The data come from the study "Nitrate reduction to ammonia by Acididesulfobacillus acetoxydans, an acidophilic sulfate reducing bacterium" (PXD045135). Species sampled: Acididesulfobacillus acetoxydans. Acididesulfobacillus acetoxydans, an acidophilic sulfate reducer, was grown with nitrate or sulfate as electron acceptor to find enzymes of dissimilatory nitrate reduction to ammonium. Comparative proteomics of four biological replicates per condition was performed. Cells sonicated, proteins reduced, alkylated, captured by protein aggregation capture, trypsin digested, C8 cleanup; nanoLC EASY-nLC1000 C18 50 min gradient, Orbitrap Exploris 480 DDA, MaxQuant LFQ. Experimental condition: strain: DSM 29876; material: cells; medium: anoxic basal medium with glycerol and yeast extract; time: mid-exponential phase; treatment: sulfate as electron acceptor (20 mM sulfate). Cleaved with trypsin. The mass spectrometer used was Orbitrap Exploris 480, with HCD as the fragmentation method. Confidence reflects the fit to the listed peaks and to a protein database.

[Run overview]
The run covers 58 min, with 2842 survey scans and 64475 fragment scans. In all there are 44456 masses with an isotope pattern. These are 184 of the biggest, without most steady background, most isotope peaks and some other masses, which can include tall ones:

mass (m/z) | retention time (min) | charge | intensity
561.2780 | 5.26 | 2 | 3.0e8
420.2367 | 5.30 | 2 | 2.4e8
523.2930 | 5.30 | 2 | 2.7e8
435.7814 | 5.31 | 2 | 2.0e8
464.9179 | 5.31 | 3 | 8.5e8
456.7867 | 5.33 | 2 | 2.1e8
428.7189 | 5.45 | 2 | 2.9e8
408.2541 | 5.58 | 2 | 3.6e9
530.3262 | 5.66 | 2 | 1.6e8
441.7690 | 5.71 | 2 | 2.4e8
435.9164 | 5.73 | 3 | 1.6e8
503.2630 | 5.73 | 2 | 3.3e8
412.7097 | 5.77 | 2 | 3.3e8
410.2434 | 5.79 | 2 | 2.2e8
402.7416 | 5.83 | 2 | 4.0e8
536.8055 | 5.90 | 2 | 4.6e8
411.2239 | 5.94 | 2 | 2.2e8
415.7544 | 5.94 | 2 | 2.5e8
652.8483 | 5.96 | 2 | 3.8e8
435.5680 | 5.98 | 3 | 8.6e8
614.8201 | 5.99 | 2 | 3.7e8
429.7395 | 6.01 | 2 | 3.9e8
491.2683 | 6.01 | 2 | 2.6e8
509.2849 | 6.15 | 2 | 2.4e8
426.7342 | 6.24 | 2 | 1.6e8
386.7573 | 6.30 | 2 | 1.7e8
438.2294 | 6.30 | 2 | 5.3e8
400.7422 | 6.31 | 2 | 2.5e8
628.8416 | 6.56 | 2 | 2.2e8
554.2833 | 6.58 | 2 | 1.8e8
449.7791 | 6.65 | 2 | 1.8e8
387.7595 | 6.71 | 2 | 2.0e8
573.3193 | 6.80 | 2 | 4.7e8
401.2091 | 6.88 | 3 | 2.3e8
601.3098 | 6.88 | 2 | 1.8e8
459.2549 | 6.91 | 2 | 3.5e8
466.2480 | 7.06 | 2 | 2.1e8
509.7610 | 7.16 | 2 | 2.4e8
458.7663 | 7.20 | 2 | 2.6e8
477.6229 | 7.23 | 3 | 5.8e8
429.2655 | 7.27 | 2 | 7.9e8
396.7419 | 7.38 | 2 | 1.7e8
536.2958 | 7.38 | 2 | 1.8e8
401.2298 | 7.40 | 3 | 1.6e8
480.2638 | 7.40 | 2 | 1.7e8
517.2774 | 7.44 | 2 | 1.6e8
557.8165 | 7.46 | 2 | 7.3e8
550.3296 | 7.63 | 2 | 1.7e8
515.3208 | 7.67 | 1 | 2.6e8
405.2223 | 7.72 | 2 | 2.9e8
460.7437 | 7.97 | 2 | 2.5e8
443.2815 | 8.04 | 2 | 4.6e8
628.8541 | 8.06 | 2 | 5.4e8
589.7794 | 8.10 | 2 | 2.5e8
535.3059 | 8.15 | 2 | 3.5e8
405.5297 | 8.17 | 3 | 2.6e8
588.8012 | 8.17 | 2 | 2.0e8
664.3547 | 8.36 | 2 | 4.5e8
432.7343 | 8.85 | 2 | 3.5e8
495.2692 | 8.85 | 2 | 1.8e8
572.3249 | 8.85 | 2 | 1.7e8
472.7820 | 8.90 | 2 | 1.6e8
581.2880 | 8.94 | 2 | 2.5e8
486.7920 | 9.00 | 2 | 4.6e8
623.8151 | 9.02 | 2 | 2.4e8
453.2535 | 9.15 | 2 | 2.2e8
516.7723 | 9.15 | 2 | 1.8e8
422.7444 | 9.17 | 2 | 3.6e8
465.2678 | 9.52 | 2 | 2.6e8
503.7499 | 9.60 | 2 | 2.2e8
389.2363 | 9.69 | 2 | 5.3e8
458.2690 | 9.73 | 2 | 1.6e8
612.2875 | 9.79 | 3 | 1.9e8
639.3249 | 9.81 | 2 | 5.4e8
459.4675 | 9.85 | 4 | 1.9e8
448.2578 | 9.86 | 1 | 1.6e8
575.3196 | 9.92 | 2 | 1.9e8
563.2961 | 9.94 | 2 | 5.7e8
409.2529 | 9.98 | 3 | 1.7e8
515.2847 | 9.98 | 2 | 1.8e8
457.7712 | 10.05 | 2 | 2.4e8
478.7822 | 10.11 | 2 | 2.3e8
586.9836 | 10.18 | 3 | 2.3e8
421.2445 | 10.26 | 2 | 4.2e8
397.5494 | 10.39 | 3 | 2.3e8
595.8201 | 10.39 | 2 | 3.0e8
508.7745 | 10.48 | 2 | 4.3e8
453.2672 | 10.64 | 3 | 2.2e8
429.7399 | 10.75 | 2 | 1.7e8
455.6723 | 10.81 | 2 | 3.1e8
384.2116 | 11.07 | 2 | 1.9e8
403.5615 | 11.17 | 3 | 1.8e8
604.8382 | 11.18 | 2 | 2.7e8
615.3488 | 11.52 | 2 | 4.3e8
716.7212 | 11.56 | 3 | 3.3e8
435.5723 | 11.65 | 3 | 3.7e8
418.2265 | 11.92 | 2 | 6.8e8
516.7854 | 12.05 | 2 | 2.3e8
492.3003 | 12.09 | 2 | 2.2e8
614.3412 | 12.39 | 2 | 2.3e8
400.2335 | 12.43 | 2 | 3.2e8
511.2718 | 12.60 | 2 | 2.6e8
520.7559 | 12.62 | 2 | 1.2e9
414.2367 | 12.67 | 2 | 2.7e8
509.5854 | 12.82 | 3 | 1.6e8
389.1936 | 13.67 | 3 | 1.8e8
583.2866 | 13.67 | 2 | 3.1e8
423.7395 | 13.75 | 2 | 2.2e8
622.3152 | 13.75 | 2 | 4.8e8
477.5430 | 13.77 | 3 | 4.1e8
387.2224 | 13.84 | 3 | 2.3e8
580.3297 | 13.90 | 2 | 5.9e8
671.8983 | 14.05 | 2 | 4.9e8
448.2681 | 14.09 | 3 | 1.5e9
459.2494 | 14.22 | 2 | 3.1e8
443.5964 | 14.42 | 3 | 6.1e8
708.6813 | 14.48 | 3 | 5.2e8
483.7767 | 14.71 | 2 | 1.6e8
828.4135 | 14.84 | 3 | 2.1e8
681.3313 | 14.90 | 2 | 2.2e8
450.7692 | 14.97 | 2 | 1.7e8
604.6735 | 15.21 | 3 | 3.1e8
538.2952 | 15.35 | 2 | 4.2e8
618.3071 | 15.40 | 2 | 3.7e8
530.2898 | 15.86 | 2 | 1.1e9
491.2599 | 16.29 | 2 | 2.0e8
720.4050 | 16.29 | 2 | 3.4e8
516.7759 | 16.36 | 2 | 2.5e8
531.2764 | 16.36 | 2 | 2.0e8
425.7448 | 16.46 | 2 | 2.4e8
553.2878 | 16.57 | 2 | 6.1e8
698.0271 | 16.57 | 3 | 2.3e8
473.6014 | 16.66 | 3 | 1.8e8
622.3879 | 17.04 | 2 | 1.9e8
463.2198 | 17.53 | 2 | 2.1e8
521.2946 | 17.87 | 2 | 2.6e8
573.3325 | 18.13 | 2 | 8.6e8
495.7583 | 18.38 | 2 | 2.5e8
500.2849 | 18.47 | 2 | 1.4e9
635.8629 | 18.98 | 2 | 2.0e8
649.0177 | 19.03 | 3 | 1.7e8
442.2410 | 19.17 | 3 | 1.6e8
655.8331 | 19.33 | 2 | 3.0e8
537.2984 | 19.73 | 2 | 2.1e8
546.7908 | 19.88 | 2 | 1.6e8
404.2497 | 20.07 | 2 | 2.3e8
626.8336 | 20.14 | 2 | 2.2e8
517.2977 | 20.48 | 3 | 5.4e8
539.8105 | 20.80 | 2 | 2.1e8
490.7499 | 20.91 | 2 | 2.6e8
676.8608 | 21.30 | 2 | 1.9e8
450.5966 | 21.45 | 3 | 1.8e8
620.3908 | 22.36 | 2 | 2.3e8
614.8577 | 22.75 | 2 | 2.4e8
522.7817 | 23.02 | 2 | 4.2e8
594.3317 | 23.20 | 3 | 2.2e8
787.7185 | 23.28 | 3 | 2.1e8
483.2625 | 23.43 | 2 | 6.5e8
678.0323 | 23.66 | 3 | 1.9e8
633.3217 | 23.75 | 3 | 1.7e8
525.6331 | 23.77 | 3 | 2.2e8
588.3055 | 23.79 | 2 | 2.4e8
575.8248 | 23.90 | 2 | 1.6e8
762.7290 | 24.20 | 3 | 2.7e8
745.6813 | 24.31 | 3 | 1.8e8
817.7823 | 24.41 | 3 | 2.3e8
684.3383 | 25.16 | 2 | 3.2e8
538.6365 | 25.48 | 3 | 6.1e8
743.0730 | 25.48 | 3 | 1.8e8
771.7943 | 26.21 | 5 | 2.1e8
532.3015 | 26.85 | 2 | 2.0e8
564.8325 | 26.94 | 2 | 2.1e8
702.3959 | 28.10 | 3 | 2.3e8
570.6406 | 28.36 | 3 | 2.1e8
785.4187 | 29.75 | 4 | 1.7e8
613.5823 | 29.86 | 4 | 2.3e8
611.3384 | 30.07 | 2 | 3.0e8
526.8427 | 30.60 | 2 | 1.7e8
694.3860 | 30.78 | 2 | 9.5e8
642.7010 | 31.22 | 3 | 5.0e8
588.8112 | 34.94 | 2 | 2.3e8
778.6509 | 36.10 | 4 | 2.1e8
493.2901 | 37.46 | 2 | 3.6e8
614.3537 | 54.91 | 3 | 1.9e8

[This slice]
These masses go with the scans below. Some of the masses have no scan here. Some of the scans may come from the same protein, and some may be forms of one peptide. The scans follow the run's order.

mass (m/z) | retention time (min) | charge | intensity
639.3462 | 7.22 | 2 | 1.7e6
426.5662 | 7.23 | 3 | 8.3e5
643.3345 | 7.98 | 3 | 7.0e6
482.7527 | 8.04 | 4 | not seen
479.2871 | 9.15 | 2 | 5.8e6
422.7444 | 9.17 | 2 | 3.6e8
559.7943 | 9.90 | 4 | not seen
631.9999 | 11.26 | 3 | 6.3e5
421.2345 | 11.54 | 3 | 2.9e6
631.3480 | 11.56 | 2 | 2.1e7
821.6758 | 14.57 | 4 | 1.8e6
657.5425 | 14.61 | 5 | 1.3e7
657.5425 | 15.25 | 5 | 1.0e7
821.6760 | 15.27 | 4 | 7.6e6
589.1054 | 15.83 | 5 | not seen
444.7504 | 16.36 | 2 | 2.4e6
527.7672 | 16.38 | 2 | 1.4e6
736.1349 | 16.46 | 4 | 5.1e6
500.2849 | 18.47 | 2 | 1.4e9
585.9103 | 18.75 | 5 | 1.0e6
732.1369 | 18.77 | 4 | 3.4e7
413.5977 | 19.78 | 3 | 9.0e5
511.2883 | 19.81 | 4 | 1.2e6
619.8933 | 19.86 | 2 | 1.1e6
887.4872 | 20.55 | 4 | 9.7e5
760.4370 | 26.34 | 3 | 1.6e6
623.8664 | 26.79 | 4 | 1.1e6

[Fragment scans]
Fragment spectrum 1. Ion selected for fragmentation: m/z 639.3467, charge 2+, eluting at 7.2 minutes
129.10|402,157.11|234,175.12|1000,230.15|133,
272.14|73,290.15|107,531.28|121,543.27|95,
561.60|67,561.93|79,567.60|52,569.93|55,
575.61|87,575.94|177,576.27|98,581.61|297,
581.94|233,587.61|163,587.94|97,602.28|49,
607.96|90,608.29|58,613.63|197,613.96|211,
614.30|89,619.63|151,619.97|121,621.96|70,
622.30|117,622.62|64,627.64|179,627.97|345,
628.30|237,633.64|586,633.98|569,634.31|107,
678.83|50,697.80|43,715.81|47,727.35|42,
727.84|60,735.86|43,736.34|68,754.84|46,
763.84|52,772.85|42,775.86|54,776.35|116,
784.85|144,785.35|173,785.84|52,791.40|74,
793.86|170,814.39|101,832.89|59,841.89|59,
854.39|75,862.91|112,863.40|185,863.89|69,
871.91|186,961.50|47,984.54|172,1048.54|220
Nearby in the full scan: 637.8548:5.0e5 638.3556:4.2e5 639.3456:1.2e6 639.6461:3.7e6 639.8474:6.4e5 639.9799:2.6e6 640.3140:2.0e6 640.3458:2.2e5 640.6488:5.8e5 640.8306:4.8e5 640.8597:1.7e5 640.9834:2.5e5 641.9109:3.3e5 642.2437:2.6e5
Putative peptide: TKSGIIM(ox)PDTAK - 90%
From: Co-chaperonin GroES (groES, A0A8S0XB40)
Fragment matches: 531.28 y5+; 791.40 y7+; 961.50 y9+; 1048.54 y10+; 230.15 b2+; 129.10 y1-H2O+; 984.54 y10-CH4SO+

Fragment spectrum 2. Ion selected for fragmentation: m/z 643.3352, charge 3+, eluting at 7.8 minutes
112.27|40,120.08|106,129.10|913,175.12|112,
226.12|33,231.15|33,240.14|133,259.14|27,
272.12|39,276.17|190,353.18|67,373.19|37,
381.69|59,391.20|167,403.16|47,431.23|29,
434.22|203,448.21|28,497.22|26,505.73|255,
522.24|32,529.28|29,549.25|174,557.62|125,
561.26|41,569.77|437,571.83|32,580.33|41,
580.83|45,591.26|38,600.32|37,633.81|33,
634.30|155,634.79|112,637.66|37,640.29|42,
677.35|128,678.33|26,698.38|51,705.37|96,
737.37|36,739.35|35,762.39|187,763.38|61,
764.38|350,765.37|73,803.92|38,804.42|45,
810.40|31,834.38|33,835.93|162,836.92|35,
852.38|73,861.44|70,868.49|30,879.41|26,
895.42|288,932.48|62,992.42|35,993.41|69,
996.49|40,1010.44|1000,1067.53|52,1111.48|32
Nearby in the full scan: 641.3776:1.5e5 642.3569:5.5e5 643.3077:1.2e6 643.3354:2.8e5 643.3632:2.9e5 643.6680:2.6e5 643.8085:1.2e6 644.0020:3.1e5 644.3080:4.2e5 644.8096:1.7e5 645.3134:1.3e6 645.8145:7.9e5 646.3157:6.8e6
Putative peptide: EKPQEGEVVAVGPGKM(ox)EK - 90%
From: Co-chaperonin GroES (groES, A0A8S0XB40)
Fragment matches: 705.37 y6+; 353.18 y6++; 762.39 y7+; 381.69 y7++; 861.44 y8+; 431.23 y8++; 932.48 y9+; 835.93 y16++; 557.62 y16+++; 600.32 y17+++; 996.49 b9+; 1067.53 b10+; 129.10 y1-H2O+; 698.38 y7-CH4SO+; 373.19 y7-NH3++; 803.92 y16-CH4SO++; 240.14 b2-H2O+; 879.41 b8-H2O+; 637.66 parent-NH3+++; 804.42 y16-CH4SO++ 13C

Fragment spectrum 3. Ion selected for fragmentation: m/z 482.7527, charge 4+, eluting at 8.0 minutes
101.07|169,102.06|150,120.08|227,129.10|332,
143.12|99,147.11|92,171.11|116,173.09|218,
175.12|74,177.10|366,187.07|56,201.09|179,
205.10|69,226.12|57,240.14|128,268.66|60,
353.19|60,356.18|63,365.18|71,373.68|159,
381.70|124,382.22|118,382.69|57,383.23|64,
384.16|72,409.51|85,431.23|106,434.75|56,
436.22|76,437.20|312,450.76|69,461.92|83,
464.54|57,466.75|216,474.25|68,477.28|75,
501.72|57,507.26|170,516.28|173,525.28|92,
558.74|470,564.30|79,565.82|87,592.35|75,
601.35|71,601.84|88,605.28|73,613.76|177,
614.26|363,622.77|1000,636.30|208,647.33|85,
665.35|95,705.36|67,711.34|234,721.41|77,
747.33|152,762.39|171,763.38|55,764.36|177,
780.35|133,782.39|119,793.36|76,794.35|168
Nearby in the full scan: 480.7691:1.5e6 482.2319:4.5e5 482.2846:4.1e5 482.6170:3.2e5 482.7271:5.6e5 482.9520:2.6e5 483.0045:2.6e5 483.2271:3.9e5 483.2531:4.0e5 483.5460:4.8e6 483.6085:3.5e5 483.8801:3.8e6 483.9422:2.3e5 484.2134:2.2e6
The same neutral mass as scan 2, in a different charge state and at about the same time. The peaks in common include scan 2's y6+, y6++, y7+, y7++ and y8++.
Putative peptide: EKPQEGEVVAVGPGKM(ox)EK - 90%
From: Co-chaperonin GroES (groES, A0A8S0XB40)
Fragment matches: 147.11 y1+; 705.36 y6+; 353.19 y6++; 762.39 y7+; 381.70 y7++; 431.23 y8++; 466.75 y9++; 516.28 y10++; 565.82 y11++; 129.10 y1-H2O+; 434.75 y9-CH4SO++; 240.14 b2-H2O+; 780.35 b7-H2O+; 102.06 a1+; 101.07 imm. Q
Probable co-eluting peptide: M(ox)RFLTAGESHGPK (3+, m/z 482.91): 525.28 y5+; 564.30 b4+; 665.35 b5+; 711.34 y7+; 782.39 y8+

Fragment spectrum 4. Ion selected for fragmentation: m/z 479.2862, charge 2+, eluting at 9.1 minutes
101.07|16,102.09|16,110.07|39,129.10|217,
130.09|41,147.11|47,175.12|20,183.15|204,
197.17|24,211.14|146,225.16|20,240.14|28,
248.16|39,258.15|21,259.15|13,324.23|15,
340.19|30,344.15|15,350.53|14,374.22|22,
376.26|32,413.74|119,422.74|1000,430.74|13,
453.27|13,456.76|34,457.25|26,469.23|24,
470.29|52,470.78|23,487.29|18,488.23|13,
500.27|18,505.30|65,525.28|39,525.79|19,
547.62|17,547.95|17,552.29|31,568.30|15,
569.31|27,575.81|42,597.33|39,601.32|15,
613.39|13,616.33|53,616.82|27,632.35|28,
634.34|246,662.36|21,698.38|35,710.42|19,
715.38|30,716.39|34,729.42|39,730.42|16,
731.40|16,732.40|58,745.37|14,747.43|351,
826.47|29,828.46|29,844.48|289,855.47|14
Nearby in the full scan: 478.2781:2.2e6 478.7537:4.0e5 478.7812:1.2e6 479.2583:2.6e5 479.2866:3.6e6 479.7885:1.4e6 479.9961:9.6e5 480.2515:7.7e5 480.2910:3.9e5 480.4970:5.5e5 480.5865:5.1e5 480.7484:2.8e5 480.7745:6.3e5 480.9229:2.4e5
Putative peptide: LPLEEKTK - 99%
From: Co-chaperonin GroES (groES, A0A8S0XB40)
Fragment matches: 147.11 y1+; 248.16 y2+; 376.26 y3+; 505.30 y4+; 634.34 y5+; 747.43 y6+; 374.22 y6++; 844.48 y7+; 422.74 y7++; 211.14 b2+; 324.23 b3+; 453.27 b4+; 710.42 b6+; 129.10 y1-H2O+; 130.09 y1-NH3+; 487.29 y4-H2O+; 616.33 y5-H2O+; 729.42 y6-H2O+; 826.47 y7-H2O+; 413.74 y7-H2O++; 183.15 a2+; 470.29 parent-H2O++; 470.78 parent-NH3++; 240.14 internal-EK-H2O; 258.15 internal-EK; 340.19 internal-PLE; 469.23 internal-PLEE; 500.27 internal-LEEK; 698.38 internal-PLEEKT

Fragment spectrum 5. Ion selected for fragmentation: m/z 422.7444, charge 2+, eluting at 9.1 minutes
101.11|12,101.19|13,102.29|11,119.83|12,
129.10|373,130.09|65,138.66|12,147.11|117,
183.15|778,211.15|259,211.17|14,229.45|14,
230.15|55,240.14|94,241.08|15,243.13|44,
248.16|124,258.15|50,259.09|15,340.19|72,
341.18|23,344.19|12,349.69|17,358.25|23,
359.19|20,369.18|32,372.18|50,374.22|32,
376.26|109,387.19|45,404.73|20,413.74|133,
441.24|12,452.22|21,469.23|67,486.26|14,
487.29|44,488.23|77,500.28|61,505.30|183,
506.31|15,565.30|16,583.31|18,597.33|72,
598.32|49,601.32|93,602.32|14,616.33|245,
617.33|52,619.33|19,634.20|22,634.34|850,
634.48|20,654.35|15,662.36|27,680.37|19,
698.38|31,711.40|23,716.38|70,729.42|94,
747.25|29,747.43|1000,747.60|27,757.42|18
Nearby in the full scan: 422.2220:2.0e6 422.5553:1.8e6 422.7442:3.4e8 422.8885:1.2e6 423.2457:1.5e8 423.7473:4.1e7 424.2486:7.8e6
Against scan 4, this peptide measures about 113.08 Da lighter. The two peak together, so the shorter may have broken off the longer in the ion source. The peaks in common include that scan's y1+, y2+, y3+, y4+, y5+, y6+ and y6++. Moved by the same mass: that scan's b3+ to 211.15 (b2+ here), b4+ to 340.19 (b3+ here), b6+ to 597.33 (b5+ here).
Putative peptide: PLEEKTK - 99%
From: Co-chaperonin GroES (groES, A0A8S0XB40)
Fragment matches: 147.11 y1+; 248.16 y2+; 376.26 y3+; 505.30 y4+; 634.34 y5+; 747.43 y6+; 374.22 y6++; 211.15 b2+; 340.19 b3+; 469.23 b4+; 597.33 b5+; 698.38 b6+; 349.69 b6++; 129.10 y1-H2O+; 130.09 y1-NH3+; 230.15 y2-H2O+; 358.25 y3-H2O+; 487.29 y4-H2O+; 616.33 y5-H2O+; 729.42 y6-H2O+; 680.37 b6-H2O+; 183.15 a2+; 441.24 a4+; 413.74 parent-H2O++; 240.14 internal-EK-H2O; 241.08 internal-EE-H2O; 243.13 internal-LE; 258.15 internal-EK; 259.09 internal-EE; 341.18 internal-EKT-H2O; 359.19 internal-EKT; 369.18 internal-EEK-H2O; 372.18 internal-LEE; 387.19 internal-EEK; 488.23 internal-EEKT; 500.28 internal-LEEK; 101.11 imm. K

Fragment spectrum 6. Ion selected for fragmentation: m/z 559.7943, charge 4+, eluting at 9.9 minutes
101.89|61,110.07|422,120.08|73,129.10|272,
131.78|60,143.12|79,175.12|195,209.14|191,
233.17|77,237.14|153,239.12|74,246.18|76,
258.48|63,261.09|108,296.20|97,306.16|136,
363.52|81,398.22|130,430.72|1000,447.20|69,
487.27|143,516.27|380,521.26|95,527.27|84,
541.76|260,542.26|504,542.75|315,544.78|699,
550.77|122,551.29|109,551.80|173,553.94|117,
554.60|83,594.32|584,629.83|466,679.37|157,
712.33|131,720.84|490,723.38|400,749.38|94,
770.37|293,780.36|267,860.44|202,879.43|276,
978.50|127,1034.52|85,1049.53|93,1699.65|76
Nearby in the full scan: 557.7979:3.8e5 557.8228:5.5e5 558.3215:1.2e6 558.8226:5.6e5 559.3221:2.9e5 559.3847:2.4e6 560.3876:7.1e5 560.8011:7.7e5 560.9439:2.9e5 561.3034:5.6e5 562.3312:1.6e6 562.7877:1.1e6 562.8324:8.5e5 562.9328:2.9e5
Putative peptide: none found

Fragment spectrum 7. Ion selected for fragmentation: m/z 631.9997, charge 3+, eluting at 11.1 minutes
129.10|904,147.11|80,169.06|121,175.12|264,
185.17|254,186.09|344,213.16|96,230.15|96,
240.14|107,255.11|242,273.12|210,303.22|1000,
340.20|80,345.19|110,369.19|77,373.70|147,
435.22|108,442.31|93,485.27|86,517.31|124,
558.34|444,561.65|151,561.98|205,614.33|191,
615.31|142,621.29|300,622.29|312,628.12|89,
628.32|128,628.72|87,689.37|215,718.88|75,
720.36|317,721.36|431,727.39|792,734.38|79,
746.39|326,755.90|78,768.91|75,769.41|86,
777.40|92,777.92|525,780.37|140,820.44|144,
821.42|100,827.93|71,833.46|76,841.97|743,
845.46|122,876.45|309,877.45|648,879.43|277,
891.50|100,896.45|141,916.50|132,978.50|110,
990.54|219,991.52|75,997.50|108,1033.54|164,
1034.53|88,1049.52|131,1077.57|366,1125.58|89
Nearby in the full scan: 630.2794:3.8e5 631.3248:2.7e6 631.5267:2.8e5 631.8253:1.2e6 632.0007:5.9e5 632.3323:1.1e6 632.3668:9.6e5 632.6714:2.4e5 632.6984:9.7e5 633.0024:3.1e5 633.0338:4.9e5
Putative peptide: (pyro)-EKPQEGEVVAVGPGKMEK - 35%
From: Co-chaperonin GroES (groES, A0A8S0XB40), if the peptide is right
Fragment matches: 147.11 y1+; 689.37 y6+; 345.19 y6++; 746.39 y7+; 373.70 y7++; 845.46 y8+; 916.50 y9+; 827.93 y16++; 240.14 b2+; 879.43 b8+; 978.50 b9+; 1049.52 b10+; 129.10 y1-H2O+

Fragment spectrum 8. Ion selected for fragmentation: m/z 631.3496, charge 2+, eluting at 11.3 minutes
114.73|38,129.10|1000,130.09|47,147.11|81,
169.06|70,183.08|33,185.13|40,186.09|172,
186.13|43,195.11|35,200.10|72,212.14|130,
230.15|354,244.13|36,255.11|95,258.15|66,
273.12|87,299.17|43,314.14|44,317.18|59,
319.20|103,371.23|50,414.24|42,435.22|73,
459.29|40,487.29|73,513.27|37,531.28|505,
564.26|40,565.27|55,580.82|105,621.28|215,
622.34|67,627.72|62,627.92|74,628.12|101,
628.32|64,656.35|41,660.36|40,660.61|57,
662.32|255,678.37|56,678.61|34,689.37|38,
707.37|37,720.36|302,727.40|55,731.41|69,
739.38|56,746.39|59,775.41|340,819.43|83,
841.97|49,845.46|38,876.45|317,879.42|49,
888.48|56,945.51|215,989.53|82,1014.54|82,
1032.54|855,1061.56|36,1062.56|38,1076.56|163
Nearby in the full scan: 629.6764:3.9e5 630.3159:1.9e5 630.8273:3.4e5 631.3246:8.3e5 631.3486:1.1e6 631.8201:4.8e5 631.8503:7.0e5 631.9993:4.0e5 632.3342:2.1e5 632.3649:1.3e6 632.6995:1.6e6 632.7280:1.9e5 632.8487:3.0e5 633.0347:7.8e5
Compared with scan 1, the neutral mass is about 15.99 Da lighter. Recurring here: scan 1's b2+ and y5+. Moved by the same mass: that scan's y7+ to 775.41, y9+ to 945.51, y10+ to 1032.54.
Putative peptide: TKSGIIMPDTAK - 99%
From: Co-chaperonin GroES (groES, A0A8S0XB40)
Fragment matches: 147.11 y1+; 319.20 y3+; 531.28 y5+; 662.32 y6+; 775.41 y7+; 888.48 y8+; 945.51 y9+; 1032.54 y10+; 230.15 b2+; 317.18 b3+; 487.29 b5+; 731.41 b7+; 129.10 y1-H2O+; 130.09 y1-NH3+; 513.27 y5-H2O+; 1014.54 y10-H2O+; 212.14 b2-H2O+; 299.17 b3-H2O+; 459.29 a5+; 622.34 parent-H2O++; 258.15 internal-SGI; 314.14 internal-PDT; 371.23 internal-SGII
Probable co-eluting peptide: GQSLGVVGESGSGK (2+, m/z 631.32): 186.09 b2+; 273.12 b3+; 435.22 y5+; 564.26 y6+; 621.28 y7+; 720.36 y8+; 819.43 y9+; 876.45 y10+; 989.53 y11+; 1076.56 y12+

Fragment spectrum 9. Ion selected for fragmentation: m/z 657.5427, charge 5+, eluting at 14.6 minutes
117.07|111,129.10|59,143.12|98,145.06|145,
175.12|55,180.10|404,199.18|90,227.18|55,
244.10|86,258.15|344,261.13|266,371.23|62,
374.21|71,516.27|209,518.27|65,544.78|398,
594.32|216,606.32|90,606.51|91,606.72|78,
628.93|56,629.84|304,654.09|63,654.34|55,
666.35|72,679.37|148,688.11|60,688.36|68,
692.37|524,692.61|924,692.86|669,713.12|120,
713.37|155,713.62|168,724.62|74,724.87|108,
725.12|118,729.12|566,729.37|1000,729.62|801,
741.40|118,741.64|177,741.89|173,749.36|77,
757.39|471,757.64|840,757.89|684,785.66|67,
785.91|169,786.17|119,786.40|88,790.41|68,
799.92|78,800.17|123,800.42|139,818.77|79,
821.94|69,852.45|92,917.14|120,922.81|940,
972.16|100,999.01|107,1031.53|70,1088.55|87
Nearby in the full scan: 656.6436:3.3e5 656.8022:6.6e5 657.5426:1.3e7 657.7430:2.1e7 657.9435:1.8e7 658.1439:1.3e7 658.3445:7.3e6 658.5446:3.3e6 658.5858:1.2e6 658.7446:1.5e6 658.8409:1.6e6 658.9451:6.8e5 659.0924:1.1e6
Putative peptide: SGIIM(ox)PDTAKEKPQEGEVVAVGPGKMEKGER - 90%
From: Co-chaperonin GroES (groES, A0A8S0XB40)
Fragment matches: 175.12 y1+; 749.36 y6+; 1031.53 y9+; 516.27 y9++; 1088.55 y10+; 544.78 y10++; 594.32 y11++; 629.84 y12++; 679.37 y13++; 821.94 y16++; 999.01 y19++; 666.35 y19+++; 922.81 y26+++; 145.06 b2+; 258.15 b3+; 371.23 b4+; 518.27 b5+; 692.86 b13++; 117.07 a2+; 374.21 internal-IIM(ox)

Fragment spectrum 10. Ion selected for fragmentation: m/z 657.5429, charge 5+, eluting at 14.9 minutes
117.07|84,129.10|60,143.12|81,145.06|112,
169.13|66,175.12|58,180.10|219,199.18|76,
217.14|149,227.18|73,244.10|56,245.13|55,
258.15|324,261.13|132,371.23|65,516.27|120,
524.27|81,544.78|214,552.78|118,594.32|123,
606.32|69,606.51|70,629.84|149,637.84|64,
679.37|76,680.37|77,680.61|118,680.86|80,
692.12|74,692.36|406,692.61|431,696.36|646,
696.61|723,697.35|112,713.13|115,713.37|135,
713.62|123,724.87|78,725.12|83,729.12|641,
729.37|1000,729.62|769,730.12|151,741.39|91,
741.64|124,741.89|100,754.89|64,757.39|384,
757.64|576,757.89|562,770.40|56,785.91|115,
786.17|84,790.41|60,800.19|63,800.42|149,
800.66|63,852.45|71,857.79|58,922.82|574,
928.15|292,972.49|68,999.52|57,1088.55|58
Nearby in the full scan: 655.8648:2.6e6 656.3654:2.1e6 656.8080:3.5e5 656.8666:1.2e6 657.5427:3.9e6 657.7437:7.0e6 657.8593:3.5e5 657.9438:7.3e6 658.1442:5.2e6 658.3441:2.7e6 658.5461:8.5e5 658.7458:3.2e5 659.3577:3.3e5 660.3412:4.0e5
The same precursor as scan 9 and at about the same time. The peaks in common include that scan's y1+, y9++, y10+, y10++, y11++, y12++, y13++ and y26+++.
Putative peptide: SGIIM(ox)PDTAKEKPQEGEVVAVGPGKMEKGER - 90%
From: Co-chaperonin GroES (groES, A0A8S0XB40)
Fragment matches: 175.12 y1+; 516.27 y9++; 1088.55 y10+; 544.78 y10++; 594.32 y11++; 629.84 y12++; 679.37 y13++; 922.82 y26+++; 145.06 b2+; 258.15 b3+; 371.23 b4+; 117.07 a2+

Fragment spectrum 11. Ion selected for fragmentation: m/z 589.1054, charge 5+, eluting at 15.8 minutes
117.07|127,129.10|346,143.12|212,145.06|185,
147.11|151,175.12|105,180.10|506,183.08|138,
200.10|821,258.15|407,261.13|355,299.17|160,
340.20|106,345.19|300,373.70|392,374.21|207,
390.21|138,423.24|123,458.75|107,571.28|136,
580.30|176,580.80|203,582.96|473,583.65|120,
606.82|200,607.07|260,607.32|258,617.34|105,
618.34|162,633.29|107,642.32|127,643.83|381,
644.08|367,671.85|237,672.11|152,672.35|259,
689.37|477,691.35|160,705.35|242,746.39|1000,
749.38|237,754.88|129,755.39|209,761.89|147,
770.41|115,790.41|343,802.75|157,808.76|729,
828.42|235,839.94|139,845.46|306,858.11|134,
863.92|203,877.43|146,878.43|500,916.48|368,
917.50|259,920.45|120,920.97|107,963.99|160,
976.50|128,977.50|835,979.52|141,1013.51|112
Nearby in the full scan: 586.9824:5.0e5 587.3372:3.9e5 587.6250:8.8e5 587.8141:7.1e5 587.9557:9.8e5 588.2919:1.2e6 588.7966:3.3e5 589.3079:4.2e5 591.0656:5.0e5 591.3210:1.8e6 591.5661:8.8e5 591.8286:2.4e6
Compared with scan 9, the neutral mass is about 342.19 Da lighter. The peaks in common include that scan's b2+ and b3+. Moved by the same mass, divided by the ion's charge: scan 9's y10++ to 373.70 (y7++ here), y12++ to 458.75 (y9++ here), y26+++ to 808.76 (y23+++ here).
Putative peptide: SGIIM(ox)PDTAKEKPQEGEVVAVGPGKMEK - 90%
From: Co-chaperonin GroES (groES, A0A8S0XB40)
Fragment matches: 147.11 y1+; 689.37 y6+; 345.19 y6++; 746.39 y7+; 373.70 y7++; 845.46 y8+; 423.24 y8++; 916.48 y9+; 458.75 y9++; 808.76 y23+++; 145.06 b2+; 258.15 b3+; 963.99 b18++; 1013.51 b19++; 129.10 y1-H2O+; 672.35 y6-NH3+; 770.41 y15-H2O++; 571.28 b11-H2O++; 117.07 a2+; 340.20 internal-GPGK

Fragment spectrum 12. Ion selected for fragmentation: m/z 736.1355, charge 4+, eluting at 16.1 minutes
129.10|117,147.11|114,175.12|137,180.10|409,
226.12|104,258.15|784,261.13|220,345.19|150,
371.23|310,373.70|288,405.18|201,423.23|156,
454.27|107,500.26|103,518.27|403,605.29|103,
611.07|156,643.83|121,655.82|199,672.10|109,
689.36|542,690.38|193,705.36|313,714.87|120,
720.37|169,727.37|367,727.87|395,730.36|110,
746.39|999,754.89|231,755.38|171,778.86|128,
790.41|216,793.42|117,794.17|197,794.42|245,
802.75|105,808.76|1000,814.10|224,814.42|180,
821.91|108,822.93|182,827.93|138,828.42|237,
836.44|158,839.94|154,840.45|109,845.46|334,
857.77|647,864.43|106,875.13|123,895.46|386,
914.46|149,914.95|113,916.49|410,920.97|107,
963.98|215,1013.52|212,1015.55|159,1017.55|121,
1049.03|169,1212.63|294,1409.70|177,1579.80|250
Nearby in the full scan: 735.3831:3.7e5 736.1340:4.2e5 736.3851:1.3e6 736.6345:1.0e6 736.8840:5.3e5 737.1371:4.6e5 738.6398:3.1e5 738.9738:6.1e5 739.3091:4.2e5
The same neutral mass as scan 11, in a different charge state and at about the same time. The peaks in common include scan 11's y6+, y6++, y7+, y7++, y8+, y8++, y9+ and y23+++.
Putative peptide: SGIIM(ox)PDTAKEKPQEGEVVAVGPGKMEK - 90%
From: Co-chaperonin GroES (groES, A0A8S0XB40)
Fragment matches: 147.11 y1+; 689.36 y6+; 345.19 y6++; 746.39 y7+; 373.70 y7++; 845.46 y8+; 423.23 y8++; 916.49 y9+; 1015.55 y10+; 827.93 y16++; 1212.63 y23++; 808.76 y23+++; 857.77 y24+++; 895.46 y25+++; 258.15 b3+; 371.23 b4+; 518.27 b5+; 730.36 b7+; 914.46 b17++; 963.98 b18++; 1013.52 b19++; 1049.03 b20++; 129.10 y1-H2O+; 828.42 y8-NH3+; 454.27 b5-CH4SO+; 500.26 b5-H2O+; 226.12 internal-PQ; 261.13 internal-IM(ox)

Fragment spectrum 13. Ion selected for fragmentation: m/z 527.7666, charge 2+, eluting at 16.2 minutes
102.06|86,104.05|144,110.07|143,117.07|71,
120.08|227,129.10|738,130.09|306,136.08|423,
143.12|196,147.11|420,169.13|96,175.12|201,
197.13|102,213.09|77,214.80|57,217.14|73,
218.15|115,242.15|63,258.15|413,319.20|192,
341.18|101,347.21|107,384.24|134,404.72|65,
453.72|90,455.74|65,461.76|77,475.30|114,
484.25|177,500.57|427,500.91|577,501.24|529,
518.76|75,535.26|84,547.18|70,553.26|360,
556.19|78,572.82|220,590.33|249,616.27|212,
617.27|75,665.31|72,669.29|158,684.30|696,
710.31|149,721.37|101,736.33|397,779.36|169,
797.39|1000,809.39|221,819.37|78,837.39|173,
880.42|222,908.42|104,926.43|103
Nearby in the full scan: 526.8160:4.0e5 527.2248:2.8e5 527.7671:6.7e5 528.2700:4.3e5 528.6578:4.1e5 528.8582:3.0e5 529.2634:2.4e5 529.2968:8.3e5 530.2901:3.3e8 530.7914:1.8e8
Putative peptide: SGIIMPDTAK, carrying a sodium ion in place of a proton (+21.982 Da) at an undetermined site - 90%
From: Co-chaperonin GroES (groES, A0A8S0XB40)
Fragment matches: 147.11 y1+; 218.15 y2+; 319.20 y3+; 553.26 y5+; 684.30 y6+; 797.39 y7+; 455.74 y8++; 484.25 y9++; 258.15 b3+; 736.33 b7+; 837.39 b8+; 908.42 b9+; 129.10 y1-H2O+; 130.09 y1-NH3+; 819.37 b8-H2O+; 117.07 a2+; 809.39 a8+; 880.42 a9+; 518.76 parent-H2O++; 104.05 imm. M

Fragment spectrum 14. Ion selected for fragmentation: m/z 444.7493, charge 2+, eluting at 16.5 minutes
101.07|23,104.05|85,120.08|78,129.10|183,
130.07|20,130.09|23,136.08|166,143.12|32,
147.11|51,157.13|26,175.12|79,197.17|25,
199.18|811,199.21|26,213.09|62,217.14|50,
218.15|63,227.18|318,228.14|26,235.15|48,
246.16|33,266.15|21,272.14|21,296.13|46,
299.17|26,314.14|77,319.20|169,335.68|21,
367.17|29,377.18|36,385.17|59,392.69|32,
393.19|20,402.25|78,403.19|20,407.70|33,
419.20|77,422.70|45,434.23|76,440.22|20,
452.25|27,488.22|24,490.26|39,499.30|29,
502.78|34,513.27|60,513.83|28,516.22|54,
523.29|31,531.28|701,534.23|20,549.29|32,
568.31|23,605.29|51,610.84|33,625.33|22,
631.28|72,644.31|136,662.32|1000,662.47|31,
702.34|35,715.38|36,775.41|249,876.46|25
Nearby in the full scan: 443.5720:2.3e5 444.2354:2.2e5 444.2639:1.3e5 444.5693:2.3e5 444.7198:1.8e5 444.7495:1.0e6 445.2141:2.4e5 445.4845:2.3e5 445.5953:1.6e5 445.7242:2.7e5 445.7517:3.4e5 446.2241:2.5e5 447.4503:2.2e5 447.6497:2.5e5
Relative to scan 8, the neutral mass is about 373.20 Da lighter. Recurring here: that scan's y1+, y3+, y5+, y6+ and y7+.
Putative peptide: IIMPDTAK - 99%
From: Co-chaperonin GroES (groES, A0A8S0XB40)
Fragment matches: 147.11 y1+; 218.15 y2+; 319.20 y3+; 434.23 y4+; 531.28 y5+; 266.15 y5++; 662.32 y6+; 775.41 y7+; 227.18 b2+; 129.10 y1-H2O+; 130.09 y1-NH3+; 513.27 y5-H2O+; 644.31 y6-H2O+; 199.18 a2+; 213.09 internal-PD; 296.13 internal-PDT-H2O; 314.14 internal-PDT; 385.17 internal-PDTA; 104.05 imm. M

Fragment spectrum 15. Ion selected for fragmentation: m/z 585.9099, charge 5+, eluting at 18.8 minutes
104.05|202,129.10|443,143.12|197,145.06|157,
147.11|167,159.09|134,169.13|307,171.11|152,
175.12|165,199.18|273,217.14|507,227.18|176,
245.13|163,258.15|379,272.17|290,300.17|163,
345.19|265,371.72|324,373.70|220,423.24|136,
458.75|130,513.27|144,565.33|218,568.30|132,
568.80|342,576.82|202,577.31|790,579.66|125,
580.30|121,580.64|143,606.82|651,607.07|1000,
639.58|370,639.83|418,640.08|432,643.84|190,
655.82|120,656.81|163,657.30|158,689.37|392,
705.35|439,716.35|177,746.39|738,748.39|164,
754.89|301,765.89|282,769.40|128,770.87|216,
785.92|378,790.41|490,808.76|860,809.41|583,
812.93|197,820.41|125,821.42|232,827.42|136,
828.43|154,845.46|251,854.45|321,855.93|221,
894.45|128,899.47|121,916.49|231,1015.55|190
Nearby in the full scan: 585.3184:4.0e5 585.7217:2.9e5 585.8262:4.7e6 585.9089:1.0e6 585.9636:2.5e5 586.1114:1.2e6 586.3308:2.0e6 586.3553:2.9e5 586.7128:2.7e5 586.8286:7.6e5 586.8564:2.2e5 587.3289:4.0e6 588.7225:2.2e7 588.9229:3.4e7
Relative to scan 11, the neutral mass is about 15.98 Da lighter. Recurring here: scan 11's y6++, y7+, y7++, y8+, y8++, y9+, y9++ and y23+++.
Putative peptide: SGIIMPDTAKEKPQEGEVVAVGPGKMEK - 90%
From: Co-chaperonin GroES (groES, A0A8S0XB40)
Fragment matches: 147.11 y1+; 689.37 y6+; 345.19 y6++; 746.39 y7+; 373.70 y7++; 845.46 y8+; 423.24 y8++; 916.49 y9+; 458.75 y9++; 1015.55 y10+; 808.76 y23+++; 145.06 b2+; 258.15 b3+; 129.10 y1-H2O+; 828.43 y8-NH3+; 899.47 y9-NH3+; 513.27 internal-PDTAK; 104.05 imm. M

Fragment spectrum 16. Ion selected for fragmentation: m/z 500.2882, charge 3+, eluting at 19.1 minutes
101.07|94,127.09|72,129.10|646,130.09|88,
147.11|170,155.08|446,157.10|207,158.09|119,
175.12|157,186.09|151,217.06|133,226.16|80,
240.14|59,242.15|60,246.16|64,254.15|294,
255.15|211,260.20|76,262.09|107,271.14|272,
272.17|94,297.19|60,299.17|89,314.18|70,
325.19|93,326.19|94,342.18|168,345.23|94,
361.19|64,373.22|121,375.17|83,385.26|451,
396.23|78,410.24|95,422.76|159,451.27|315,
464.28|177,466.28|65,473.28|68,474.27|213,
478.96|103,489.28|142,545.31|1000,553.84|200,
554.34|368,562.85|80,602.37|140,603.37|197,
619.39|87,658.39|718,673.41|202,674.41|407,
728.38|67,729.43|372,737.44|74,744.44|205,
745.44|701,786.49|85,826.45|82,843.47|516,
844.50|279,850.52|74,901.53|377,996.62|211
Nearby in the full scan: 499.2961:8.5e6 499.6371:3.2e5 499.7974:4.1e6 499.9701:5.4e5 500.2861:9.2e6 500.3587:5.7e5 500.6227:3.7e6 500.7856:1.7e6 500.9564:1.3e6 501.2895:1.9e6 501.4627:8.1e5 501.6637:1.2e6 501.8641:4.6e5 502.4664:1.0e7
Putative peptide: M(ox)NIQPLGDRVVIK - 90%
From: Co-chaperonin GroES (groES, A0A8S0XB40)
Fragment matches: 147.11 y1+; 260.20 y2+; 786.49 y7+; 996.62 y9+; 562.85 y10++; 619.39 y11++; 262.09 b2+; 375.17 b3+; 129.10 y1-H2O+; 130.09 y1-NH3+; 553.84 y10-H2O++; 554.34 y10-NH3++; 478.96 parent-CH4SO+++; 101.07 imm. Q
Probable co-eluting peptide: GVNALAEAVR (2+, m/z 500.28): 157.10 b2+; 175.12 y1+; 271.14 b3+; 342.18 b4+; 345.23 y3+; 474.27 y4+; 545.31 y5+; 658.39 y6+; 729.43 y7+; 843.47 y8+

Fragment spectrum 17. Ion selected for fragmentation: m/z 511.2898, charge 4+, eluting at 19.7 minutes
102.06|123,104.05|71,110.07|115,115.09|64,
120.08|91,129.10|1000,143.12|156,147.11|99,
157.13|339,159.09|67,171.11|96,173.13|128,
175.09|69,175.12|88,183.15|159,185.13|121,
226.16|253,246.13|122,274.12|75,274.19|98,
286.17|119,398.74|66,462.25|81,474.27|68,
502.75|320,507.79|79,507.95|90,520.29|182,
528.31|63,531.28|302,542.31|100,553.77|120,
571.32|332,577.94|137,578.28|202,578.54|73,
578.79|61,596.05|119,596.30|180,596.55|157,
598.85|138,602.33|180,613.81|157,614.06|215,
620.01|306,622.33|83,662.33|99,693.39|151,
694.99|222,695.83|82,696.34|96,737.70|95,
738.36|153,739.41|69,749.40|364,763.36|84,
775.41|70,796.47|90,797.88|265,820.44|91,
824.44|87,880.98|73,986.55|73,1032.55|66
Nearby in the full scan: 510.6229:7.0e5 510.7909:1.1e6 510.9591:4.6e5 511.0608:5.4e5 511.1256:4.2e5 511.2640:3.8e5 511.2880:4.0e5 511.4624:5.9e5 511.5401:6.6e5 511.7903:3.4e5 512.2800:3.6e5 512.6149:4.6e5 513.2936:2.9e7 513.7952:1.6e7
Against scan 8, this peptide measures about 780.45 Da heavier. Shared peaks include scan 8's y1+, y5+, y6+, y7+ and y10+.
Putative peptide: ALPLEEKTKSGIIMPDTAK - 90%
From: Co-chaperonin GroES (groES, A0A8S0XB40)
Fragment matches: 147.11 y1+; 531.28 y5+; 662.33 y6+; 775.41 y7+; 1032.55 y10+; 824.44 y15++; 880.98 y16++; 620.01 y17+++; 185.13 b2+; 129.10 y1-H2O+; 622.33 y12-H2O++; 157.13 a2+; 102.06 imm. E; 104.05 imm. M

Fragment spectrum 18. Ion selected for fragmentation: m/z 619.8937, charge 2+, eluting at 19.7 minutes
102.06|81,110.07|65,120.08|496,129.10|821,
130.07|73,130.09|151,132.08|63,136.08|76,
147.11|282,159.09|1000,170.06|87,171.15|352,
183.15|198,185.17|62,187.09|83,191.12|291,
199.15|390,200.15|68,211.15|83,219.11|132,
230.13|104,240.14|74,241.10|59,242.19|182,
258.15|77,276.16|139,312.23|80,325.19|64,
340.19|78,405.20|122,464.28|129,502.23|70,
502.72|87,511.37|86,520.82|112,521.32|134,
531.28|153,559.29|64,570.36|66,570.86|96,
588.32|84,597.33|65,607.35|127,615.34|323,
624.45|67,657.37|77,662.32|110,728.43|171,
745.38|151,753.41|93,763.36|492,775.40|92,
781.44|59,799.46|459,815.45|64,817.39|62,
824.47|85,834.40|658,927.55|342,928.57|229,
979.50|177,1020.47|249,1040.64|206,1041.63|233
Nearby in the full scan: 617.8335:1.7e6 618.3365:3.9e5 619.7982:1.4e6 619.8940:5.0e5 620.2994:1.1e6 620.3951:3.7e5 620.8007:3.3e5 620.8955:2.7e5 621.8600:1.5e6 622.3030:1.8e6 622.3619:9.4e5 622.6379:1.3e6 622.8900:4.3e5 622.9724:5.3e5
Putative peptide: VVIKALPLEEK - 99%
From: Co-chaperonin GroES (groES, A0A8S0XB40)
Fragment matches: 147.11 y1+; 276.16 y2+; 405.20 y3+; 615.34 y5+; 728.43 y6+; 799.46 y7+; 927.55 y8+; 464.28 y8++; 1040.64 y9+; 520.82 y9++; 570.36 y10++; 199.15 b2+; 312.23 b3+; 511.37 b5+; 624.45 b6+; 129.10 y1-H2O+; 130.09 y1-NH3+; 258.15 y2-H2O+; 597.33 y5-H2O+; 171.15 a2+; 340.19 internal-PLE; 102.06 imm. E; 521.32 y9++ 13C; 1041.63 y9+ 13C

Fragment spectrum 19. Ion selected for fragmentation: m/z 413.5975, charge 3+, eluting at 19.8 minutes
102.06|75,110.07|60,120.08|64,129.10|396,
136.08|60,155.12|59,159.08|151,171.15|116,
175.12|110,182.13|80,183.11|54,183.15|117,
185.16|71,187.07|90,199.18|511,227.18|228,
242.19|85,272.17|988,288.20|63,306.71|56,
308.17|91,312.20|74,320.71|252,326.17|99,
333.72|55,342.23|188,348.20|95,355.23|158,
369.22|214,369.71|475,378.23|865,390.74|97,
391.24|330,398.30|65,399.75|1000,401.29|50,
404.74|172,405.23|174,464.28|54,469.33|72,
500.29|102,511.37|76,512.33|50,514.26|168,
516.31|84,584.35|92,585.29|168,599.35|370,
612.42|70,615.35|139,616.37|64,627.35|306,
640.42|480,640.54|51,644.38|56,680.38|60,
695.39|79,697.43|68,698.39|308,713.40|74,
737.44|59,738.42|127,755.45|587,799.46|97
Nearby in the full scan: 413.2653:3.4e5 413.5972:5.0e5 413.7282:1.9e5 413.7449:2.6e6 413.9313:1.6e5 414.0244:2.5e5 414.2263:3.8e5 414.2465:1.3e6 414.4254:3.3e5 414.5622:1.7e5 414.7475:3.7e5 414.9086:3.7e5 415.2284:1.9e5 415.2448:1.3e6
Same neutral mass as scan 18, at another charge and at about the same time. The peaks in common include that scan's b5+, y5+, y7+ and y8++.
Putative peptide: VVIKALPLEEK - 70%
From: Co-chaperonin GroES (groES, A0A8S0XB40), if the peptide is right
Fragment matches: 615.35 y5+; 308.17 y5++; 799.46 y7+; 464.28 y8++; 511.37 b5+; 129.10 y1-H2O+; 500.29 y4-H2O+; 391.24 y7-H2O++; 171.15 a2+; 102.06 imm. E

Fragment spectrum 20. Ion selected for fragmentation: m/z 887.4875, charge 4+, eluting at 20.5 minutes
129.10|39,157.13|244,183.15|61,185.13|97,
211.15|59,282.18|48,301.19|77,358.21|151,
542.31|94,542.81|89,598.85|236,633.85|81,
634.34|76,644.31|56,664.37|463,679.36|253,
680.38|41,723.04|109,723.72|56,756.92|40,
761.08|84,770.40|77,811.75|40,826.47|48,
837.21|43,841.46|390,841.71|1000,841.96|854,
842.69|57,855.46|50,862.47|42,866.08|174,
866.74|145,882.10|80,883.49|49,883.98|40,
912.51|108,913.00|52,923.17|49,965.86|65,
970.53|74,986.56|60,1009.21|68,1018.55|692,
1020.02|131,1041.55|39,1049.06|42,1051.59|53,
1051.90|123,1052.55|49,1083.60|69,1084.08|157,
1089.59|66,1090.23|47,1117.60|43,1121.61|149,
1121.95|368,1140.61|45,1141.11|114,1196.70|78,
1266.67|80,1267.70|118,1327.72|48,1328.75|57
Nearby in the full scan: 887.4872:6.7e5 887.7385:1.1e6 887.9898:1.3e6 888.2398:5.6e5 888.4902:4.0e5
Putative peptide: ALPLEEKTKSGIIMPDTAKEKPQEGEVVAVGPGK - 90%
From: Co-chaperonin GroES (groES, A0A8S0XB40)
Fragment matches: 301.19 y3+; 358.21 y4+; 912.51 y10+; 1041.55 y11+; 1266.67 y13+; 633.85 y13++; 826.47 y16++; 1018.55 y20++; 679.36 y20+++; 1084.08 y21++; 723.04 y21+++; 1140.61 y22++; 1121.61 y32+++; 841.46 y32++++; 185.13 b2+; 282.18 b3+; 862.47 b16++; 913.00 b17++; 1141.11 b21++; 761.08 b21+++; 129.10 y1-H2O+; 157.13 a2+; 841.71 y32++++ 13C; 841.96 y32++++ 13C2; 1121.95 y32+++ 13C

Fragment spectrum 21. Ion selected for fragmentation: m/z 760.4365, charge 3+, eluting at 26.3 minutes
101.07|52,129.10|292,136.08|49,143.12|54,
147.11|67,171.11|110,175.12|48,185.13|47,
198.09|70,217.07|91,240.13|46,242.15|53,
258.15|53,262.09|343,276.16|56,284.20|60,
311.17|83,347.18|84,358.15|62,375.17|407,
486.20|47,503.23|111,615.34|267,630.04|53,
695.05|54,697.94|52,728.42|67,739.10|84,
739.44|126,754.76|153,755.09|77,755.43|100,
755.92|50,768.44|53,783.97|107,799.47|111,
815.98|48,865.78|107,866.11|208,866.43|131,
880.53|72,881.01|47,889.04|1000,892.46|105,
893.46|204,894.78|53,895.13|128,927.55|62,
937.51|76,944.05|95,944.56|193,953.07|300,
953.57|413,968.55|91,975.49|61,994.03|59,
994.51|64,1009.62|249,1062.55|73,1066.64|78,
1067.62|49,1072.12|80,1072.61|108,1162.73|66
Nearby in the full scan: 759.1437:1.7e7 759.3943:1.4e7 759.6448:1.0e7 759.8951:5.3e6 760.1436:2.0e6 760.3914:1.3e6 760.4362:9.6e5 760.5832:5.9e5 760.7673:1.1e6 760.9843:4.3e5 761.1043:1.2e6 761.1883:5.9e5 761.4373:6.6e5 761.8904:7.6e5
Against scan 16, this peptide measures about 780.44 Da heavier. Recurring here: scan 16's b2+, b3+ and y1+. Moved by the same mass, divided by the ion's charge: that scan's y10++ to 953.07 (y17++ here), y11++ to 1009.62 (y18++ here).
Putative peptide: M(ox)NIQPLGDRVVIKALPLEEK - 99%
From: Co-chaperonin GroES (groES, A0A8S0XB40)
Fragment matches: 147.11 y1+; 276.16 y2+; 615.34 y5+; 728.42 y6+; 799.47 y7+; 927.55 y8+; 697.94 y12++; 783.97 y14++; 889.04 y16++; 953.07 y17++; 1009.62 y18++; 1066.64 y19++; 262.09 b2+; 375.17 b3+; 503.23 b4+; 129.10 y1-H2O+; 258.15 y2-H2O+; 880.53 y16-NH3++; 944.56 y17-NH3++; 198.09 b2-CH4SO+; 311.17 b3-CH4SO+; 358.15 b3-NH3+; 486.20 b4-NH3+; 347.18 a3+; 739.10 parent-CH4SO+++; 754.76 parent-NH3+++; 143.12 internal-LG-CO; 171.11 internal-LG; 185.13 internal-AL; 242.15 internal-IQ; 101.07 imm. Q; 739.44 parent-CH4SO+++ 13C; 953.57 y17++ 13C

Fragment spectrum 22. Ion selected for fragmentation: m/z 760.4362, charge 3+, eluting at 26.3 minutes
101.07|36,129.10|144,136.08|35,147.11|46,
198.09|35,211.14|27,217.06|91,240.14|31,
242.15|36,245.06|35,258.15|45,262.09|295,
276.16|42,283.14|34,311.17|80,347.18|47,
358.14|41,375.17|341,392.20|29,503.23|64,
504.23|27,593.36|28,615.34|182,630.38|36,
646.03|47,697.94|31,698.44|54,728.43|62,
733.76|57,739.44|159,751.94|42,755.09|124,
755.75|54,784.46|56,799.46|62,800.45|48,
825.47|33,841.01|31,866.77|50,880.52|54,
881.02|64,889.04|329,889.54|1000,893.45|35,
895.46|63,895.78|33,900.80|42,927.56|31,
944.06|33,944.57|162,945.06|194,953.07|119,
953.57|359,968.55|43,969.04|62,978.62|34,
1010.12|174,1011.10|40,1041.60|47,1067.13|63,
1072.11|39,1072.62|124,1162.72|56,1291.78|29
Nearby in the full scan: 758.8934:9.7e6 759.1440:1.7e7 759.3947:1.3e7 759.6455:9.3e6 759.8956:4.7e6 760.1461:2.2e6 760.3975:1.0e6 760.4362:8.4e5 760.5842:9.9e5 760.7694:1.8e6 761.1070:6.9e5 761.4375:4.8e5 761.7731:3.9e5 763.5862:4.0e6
The same precursor as scan 21 and at about the same time. Recurring here: that scan's y2+, y5+, y6+, y7+, y8+, y12++, y16++ and y17++.
Putative peptide: M(ox)NIQPLGDRVVIKALPLEEK - 99%
From: Co-chaperonin GroES (groES, A0A8S0XB40)
Fragment matches: 147.11 y1+; 276.16 y2+; 615.34 y5+; 728.43 y6+; 799.46 y7+; 927.56 y8+; 697.94 y12++; 889.04 y16++; 953.07 y17++; 262.09 b2+; 375.17 b3+; 503.23 b4+; 129.10 y1-H2O+; 258.15 y2-H2O+; 880.52 y16-NH3++; 944.06 y17-H2O++; 198.09 b2-CH4SO+; 245.06 b2-NH3+; 311.17 b3-CH4SO+; 358.14 b3-NH3+; 347.18 a3+; 101.07 imm. Q; 881.02 y16-NH3++ 13C

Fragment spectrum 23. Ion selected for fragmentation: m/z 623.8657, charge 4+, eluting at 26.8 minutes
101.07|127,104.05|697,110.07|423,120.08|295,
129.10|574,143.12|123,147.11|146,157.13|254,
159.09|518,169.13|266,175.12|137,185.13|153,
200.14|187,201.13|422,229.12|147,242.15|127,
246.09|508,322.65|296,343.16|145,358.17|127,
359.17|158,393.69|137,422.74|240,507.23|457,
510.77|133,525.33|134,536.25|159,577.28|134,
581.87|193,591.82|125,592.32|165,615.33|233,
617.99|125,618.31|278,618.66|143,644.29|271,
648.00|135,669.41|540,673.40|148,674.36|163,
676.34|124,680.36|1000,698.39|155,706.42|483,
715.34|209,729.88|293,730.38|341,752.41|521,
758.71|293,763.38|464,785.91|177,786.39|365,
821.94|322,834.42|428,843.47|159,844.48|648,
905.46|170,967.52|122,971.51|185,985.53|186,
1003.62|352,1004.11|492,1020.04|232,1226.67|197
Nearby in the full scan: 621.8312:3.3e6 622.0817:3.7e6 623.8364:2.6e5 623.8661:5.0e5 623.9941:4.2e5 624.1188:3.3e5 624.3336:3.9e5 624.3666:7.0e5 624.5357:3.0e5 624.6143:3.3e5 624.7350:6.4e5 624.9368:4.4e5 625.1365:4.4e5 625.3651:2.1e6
Relative to scan 4, the neutral mass is about 1534.88 Da heavier. Shared peaks include that scan's y1+, y7+ and y7++.
Putative peptide: MNIQPLGDRVVIKALPLEEKTK - 60%
From: Co-chaperonin GroES (groES, A0A8S0XB40), if the peptide is right
Fragment matches: 147.11 y1+; 844.48 y7+; 422.74 y7++; 1003.62 y18++; 669.41 y18+++; 246.09 b2+; 359.17 b3+; 129.10 y1-H2O+; 680.36 b6-NH3+; 101.07 imm. Q; 104.05 imm. M
Probable co-eluting peptide: DLNAASVEAAMR (2+, m/z 624.31): 175.12 y1+; 229.12 b2+; 343.16 b3+; 577.28 y5+; 763.38 y7+; 834.42 y8+; 905.46 y9+

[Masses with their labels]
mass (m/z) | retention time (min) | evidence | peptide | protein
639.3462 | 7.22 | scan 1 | TKSGIIM(ox)PDTAK | groES
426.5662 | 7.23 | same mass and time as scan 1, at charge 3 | TKSGIIM(ox)PDTAK | groES
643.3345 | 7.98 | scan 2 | EKPQEGEVVAVGPGKM(ox)EK | groES
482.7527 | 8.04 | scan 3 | EKPQEGEVVAVGPGKM(ox)EK | groES
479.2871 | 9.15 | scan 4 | LPLEEKTK | groES
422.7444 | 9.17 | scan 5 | PLEEKTK | groES
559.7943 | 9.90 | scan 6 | no label | -
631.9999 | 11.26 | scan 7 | (pyro)-EKPQEGEVVAVGPGKMEK (only a guess) | groES, if the peptide is right
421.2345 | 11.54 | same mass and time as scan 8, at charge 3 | TKSGIIMPDTAK | groES
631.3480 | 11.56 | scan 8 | TKSGIIMPDTAK | groES
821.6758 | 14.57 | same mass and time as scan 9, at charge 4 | SGIIM(ox)PDTAKEKPQEGEVVAVGPGKMEKGER | groES
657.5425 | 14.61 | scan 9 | SGIIM(ox)PDTAKEKPQEGEVVAVGPGKMEKGER | groES
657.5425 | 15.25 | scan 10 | SGIIM(ox)PDTAKEKPQEGEVVAVGPGKMEKGER | groES
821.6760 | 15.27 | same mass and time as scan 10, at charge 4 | SGIIM(ox)PDTAKEKPQEGEVVAVGPGKMEKGER | groES
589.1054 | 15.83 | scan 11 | SGIIM(ox)PDTAKEKPQEGEVVAVGPGKMEK | groES
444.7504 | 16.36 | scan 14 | IIMPDTAK | groES
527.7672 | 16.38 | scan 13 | SGIIMPDTAK and a sodium ion in place of a proton (+21.982 Da), position not fixed by the fragments | groES
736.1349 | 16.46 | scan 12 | SGIIM(ox)PDTAKEKPQEGEVVAVGPGKMEK | groES
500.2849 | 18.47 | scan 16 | M(ox)NIQPLGDRVVIK | groES
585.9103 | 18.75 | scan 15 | SGIIMPDTAKEKPQEGEVVAVGPGKMEK | groES
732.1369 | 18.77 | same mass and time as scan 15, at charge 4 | SGIIMPDTAKEKPQEGEVVAVGPGKMEK | groES
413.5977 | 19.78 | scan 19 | VVIKALPLEEK (uncertain) | groES, if the peptide is right
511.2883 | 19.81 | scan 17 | ALPLEEKTKSGIIMPDTAK | groES
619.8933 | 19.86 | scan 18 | VVIKALPLEEK | groES
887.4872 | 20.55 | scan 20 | ALPLEEKTKSGIIMPDTAKEKPQEGEVVAVGPGK | groES
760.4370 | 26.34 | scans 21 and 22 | M(ox)NIQPLGDRVVIKALPLEEK | groES
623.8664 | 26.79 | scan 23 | MNIQPLGDRVVIKALPLEEKTK (uncertain) | groES, if the peptide is right

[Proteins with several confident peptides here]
- Scans 1, 2, 3, 4, 5, 8, 9, 10, 11, 12, 13, 14, 15, 16, 17, 18, 20, 21 and 22: 13 peptides of Co-chaperonin GroES (groES, A0A8S0XB40). These scans cover residues 1-53 of its 94 residues. Scans 7, 19 and 23 may belong here too.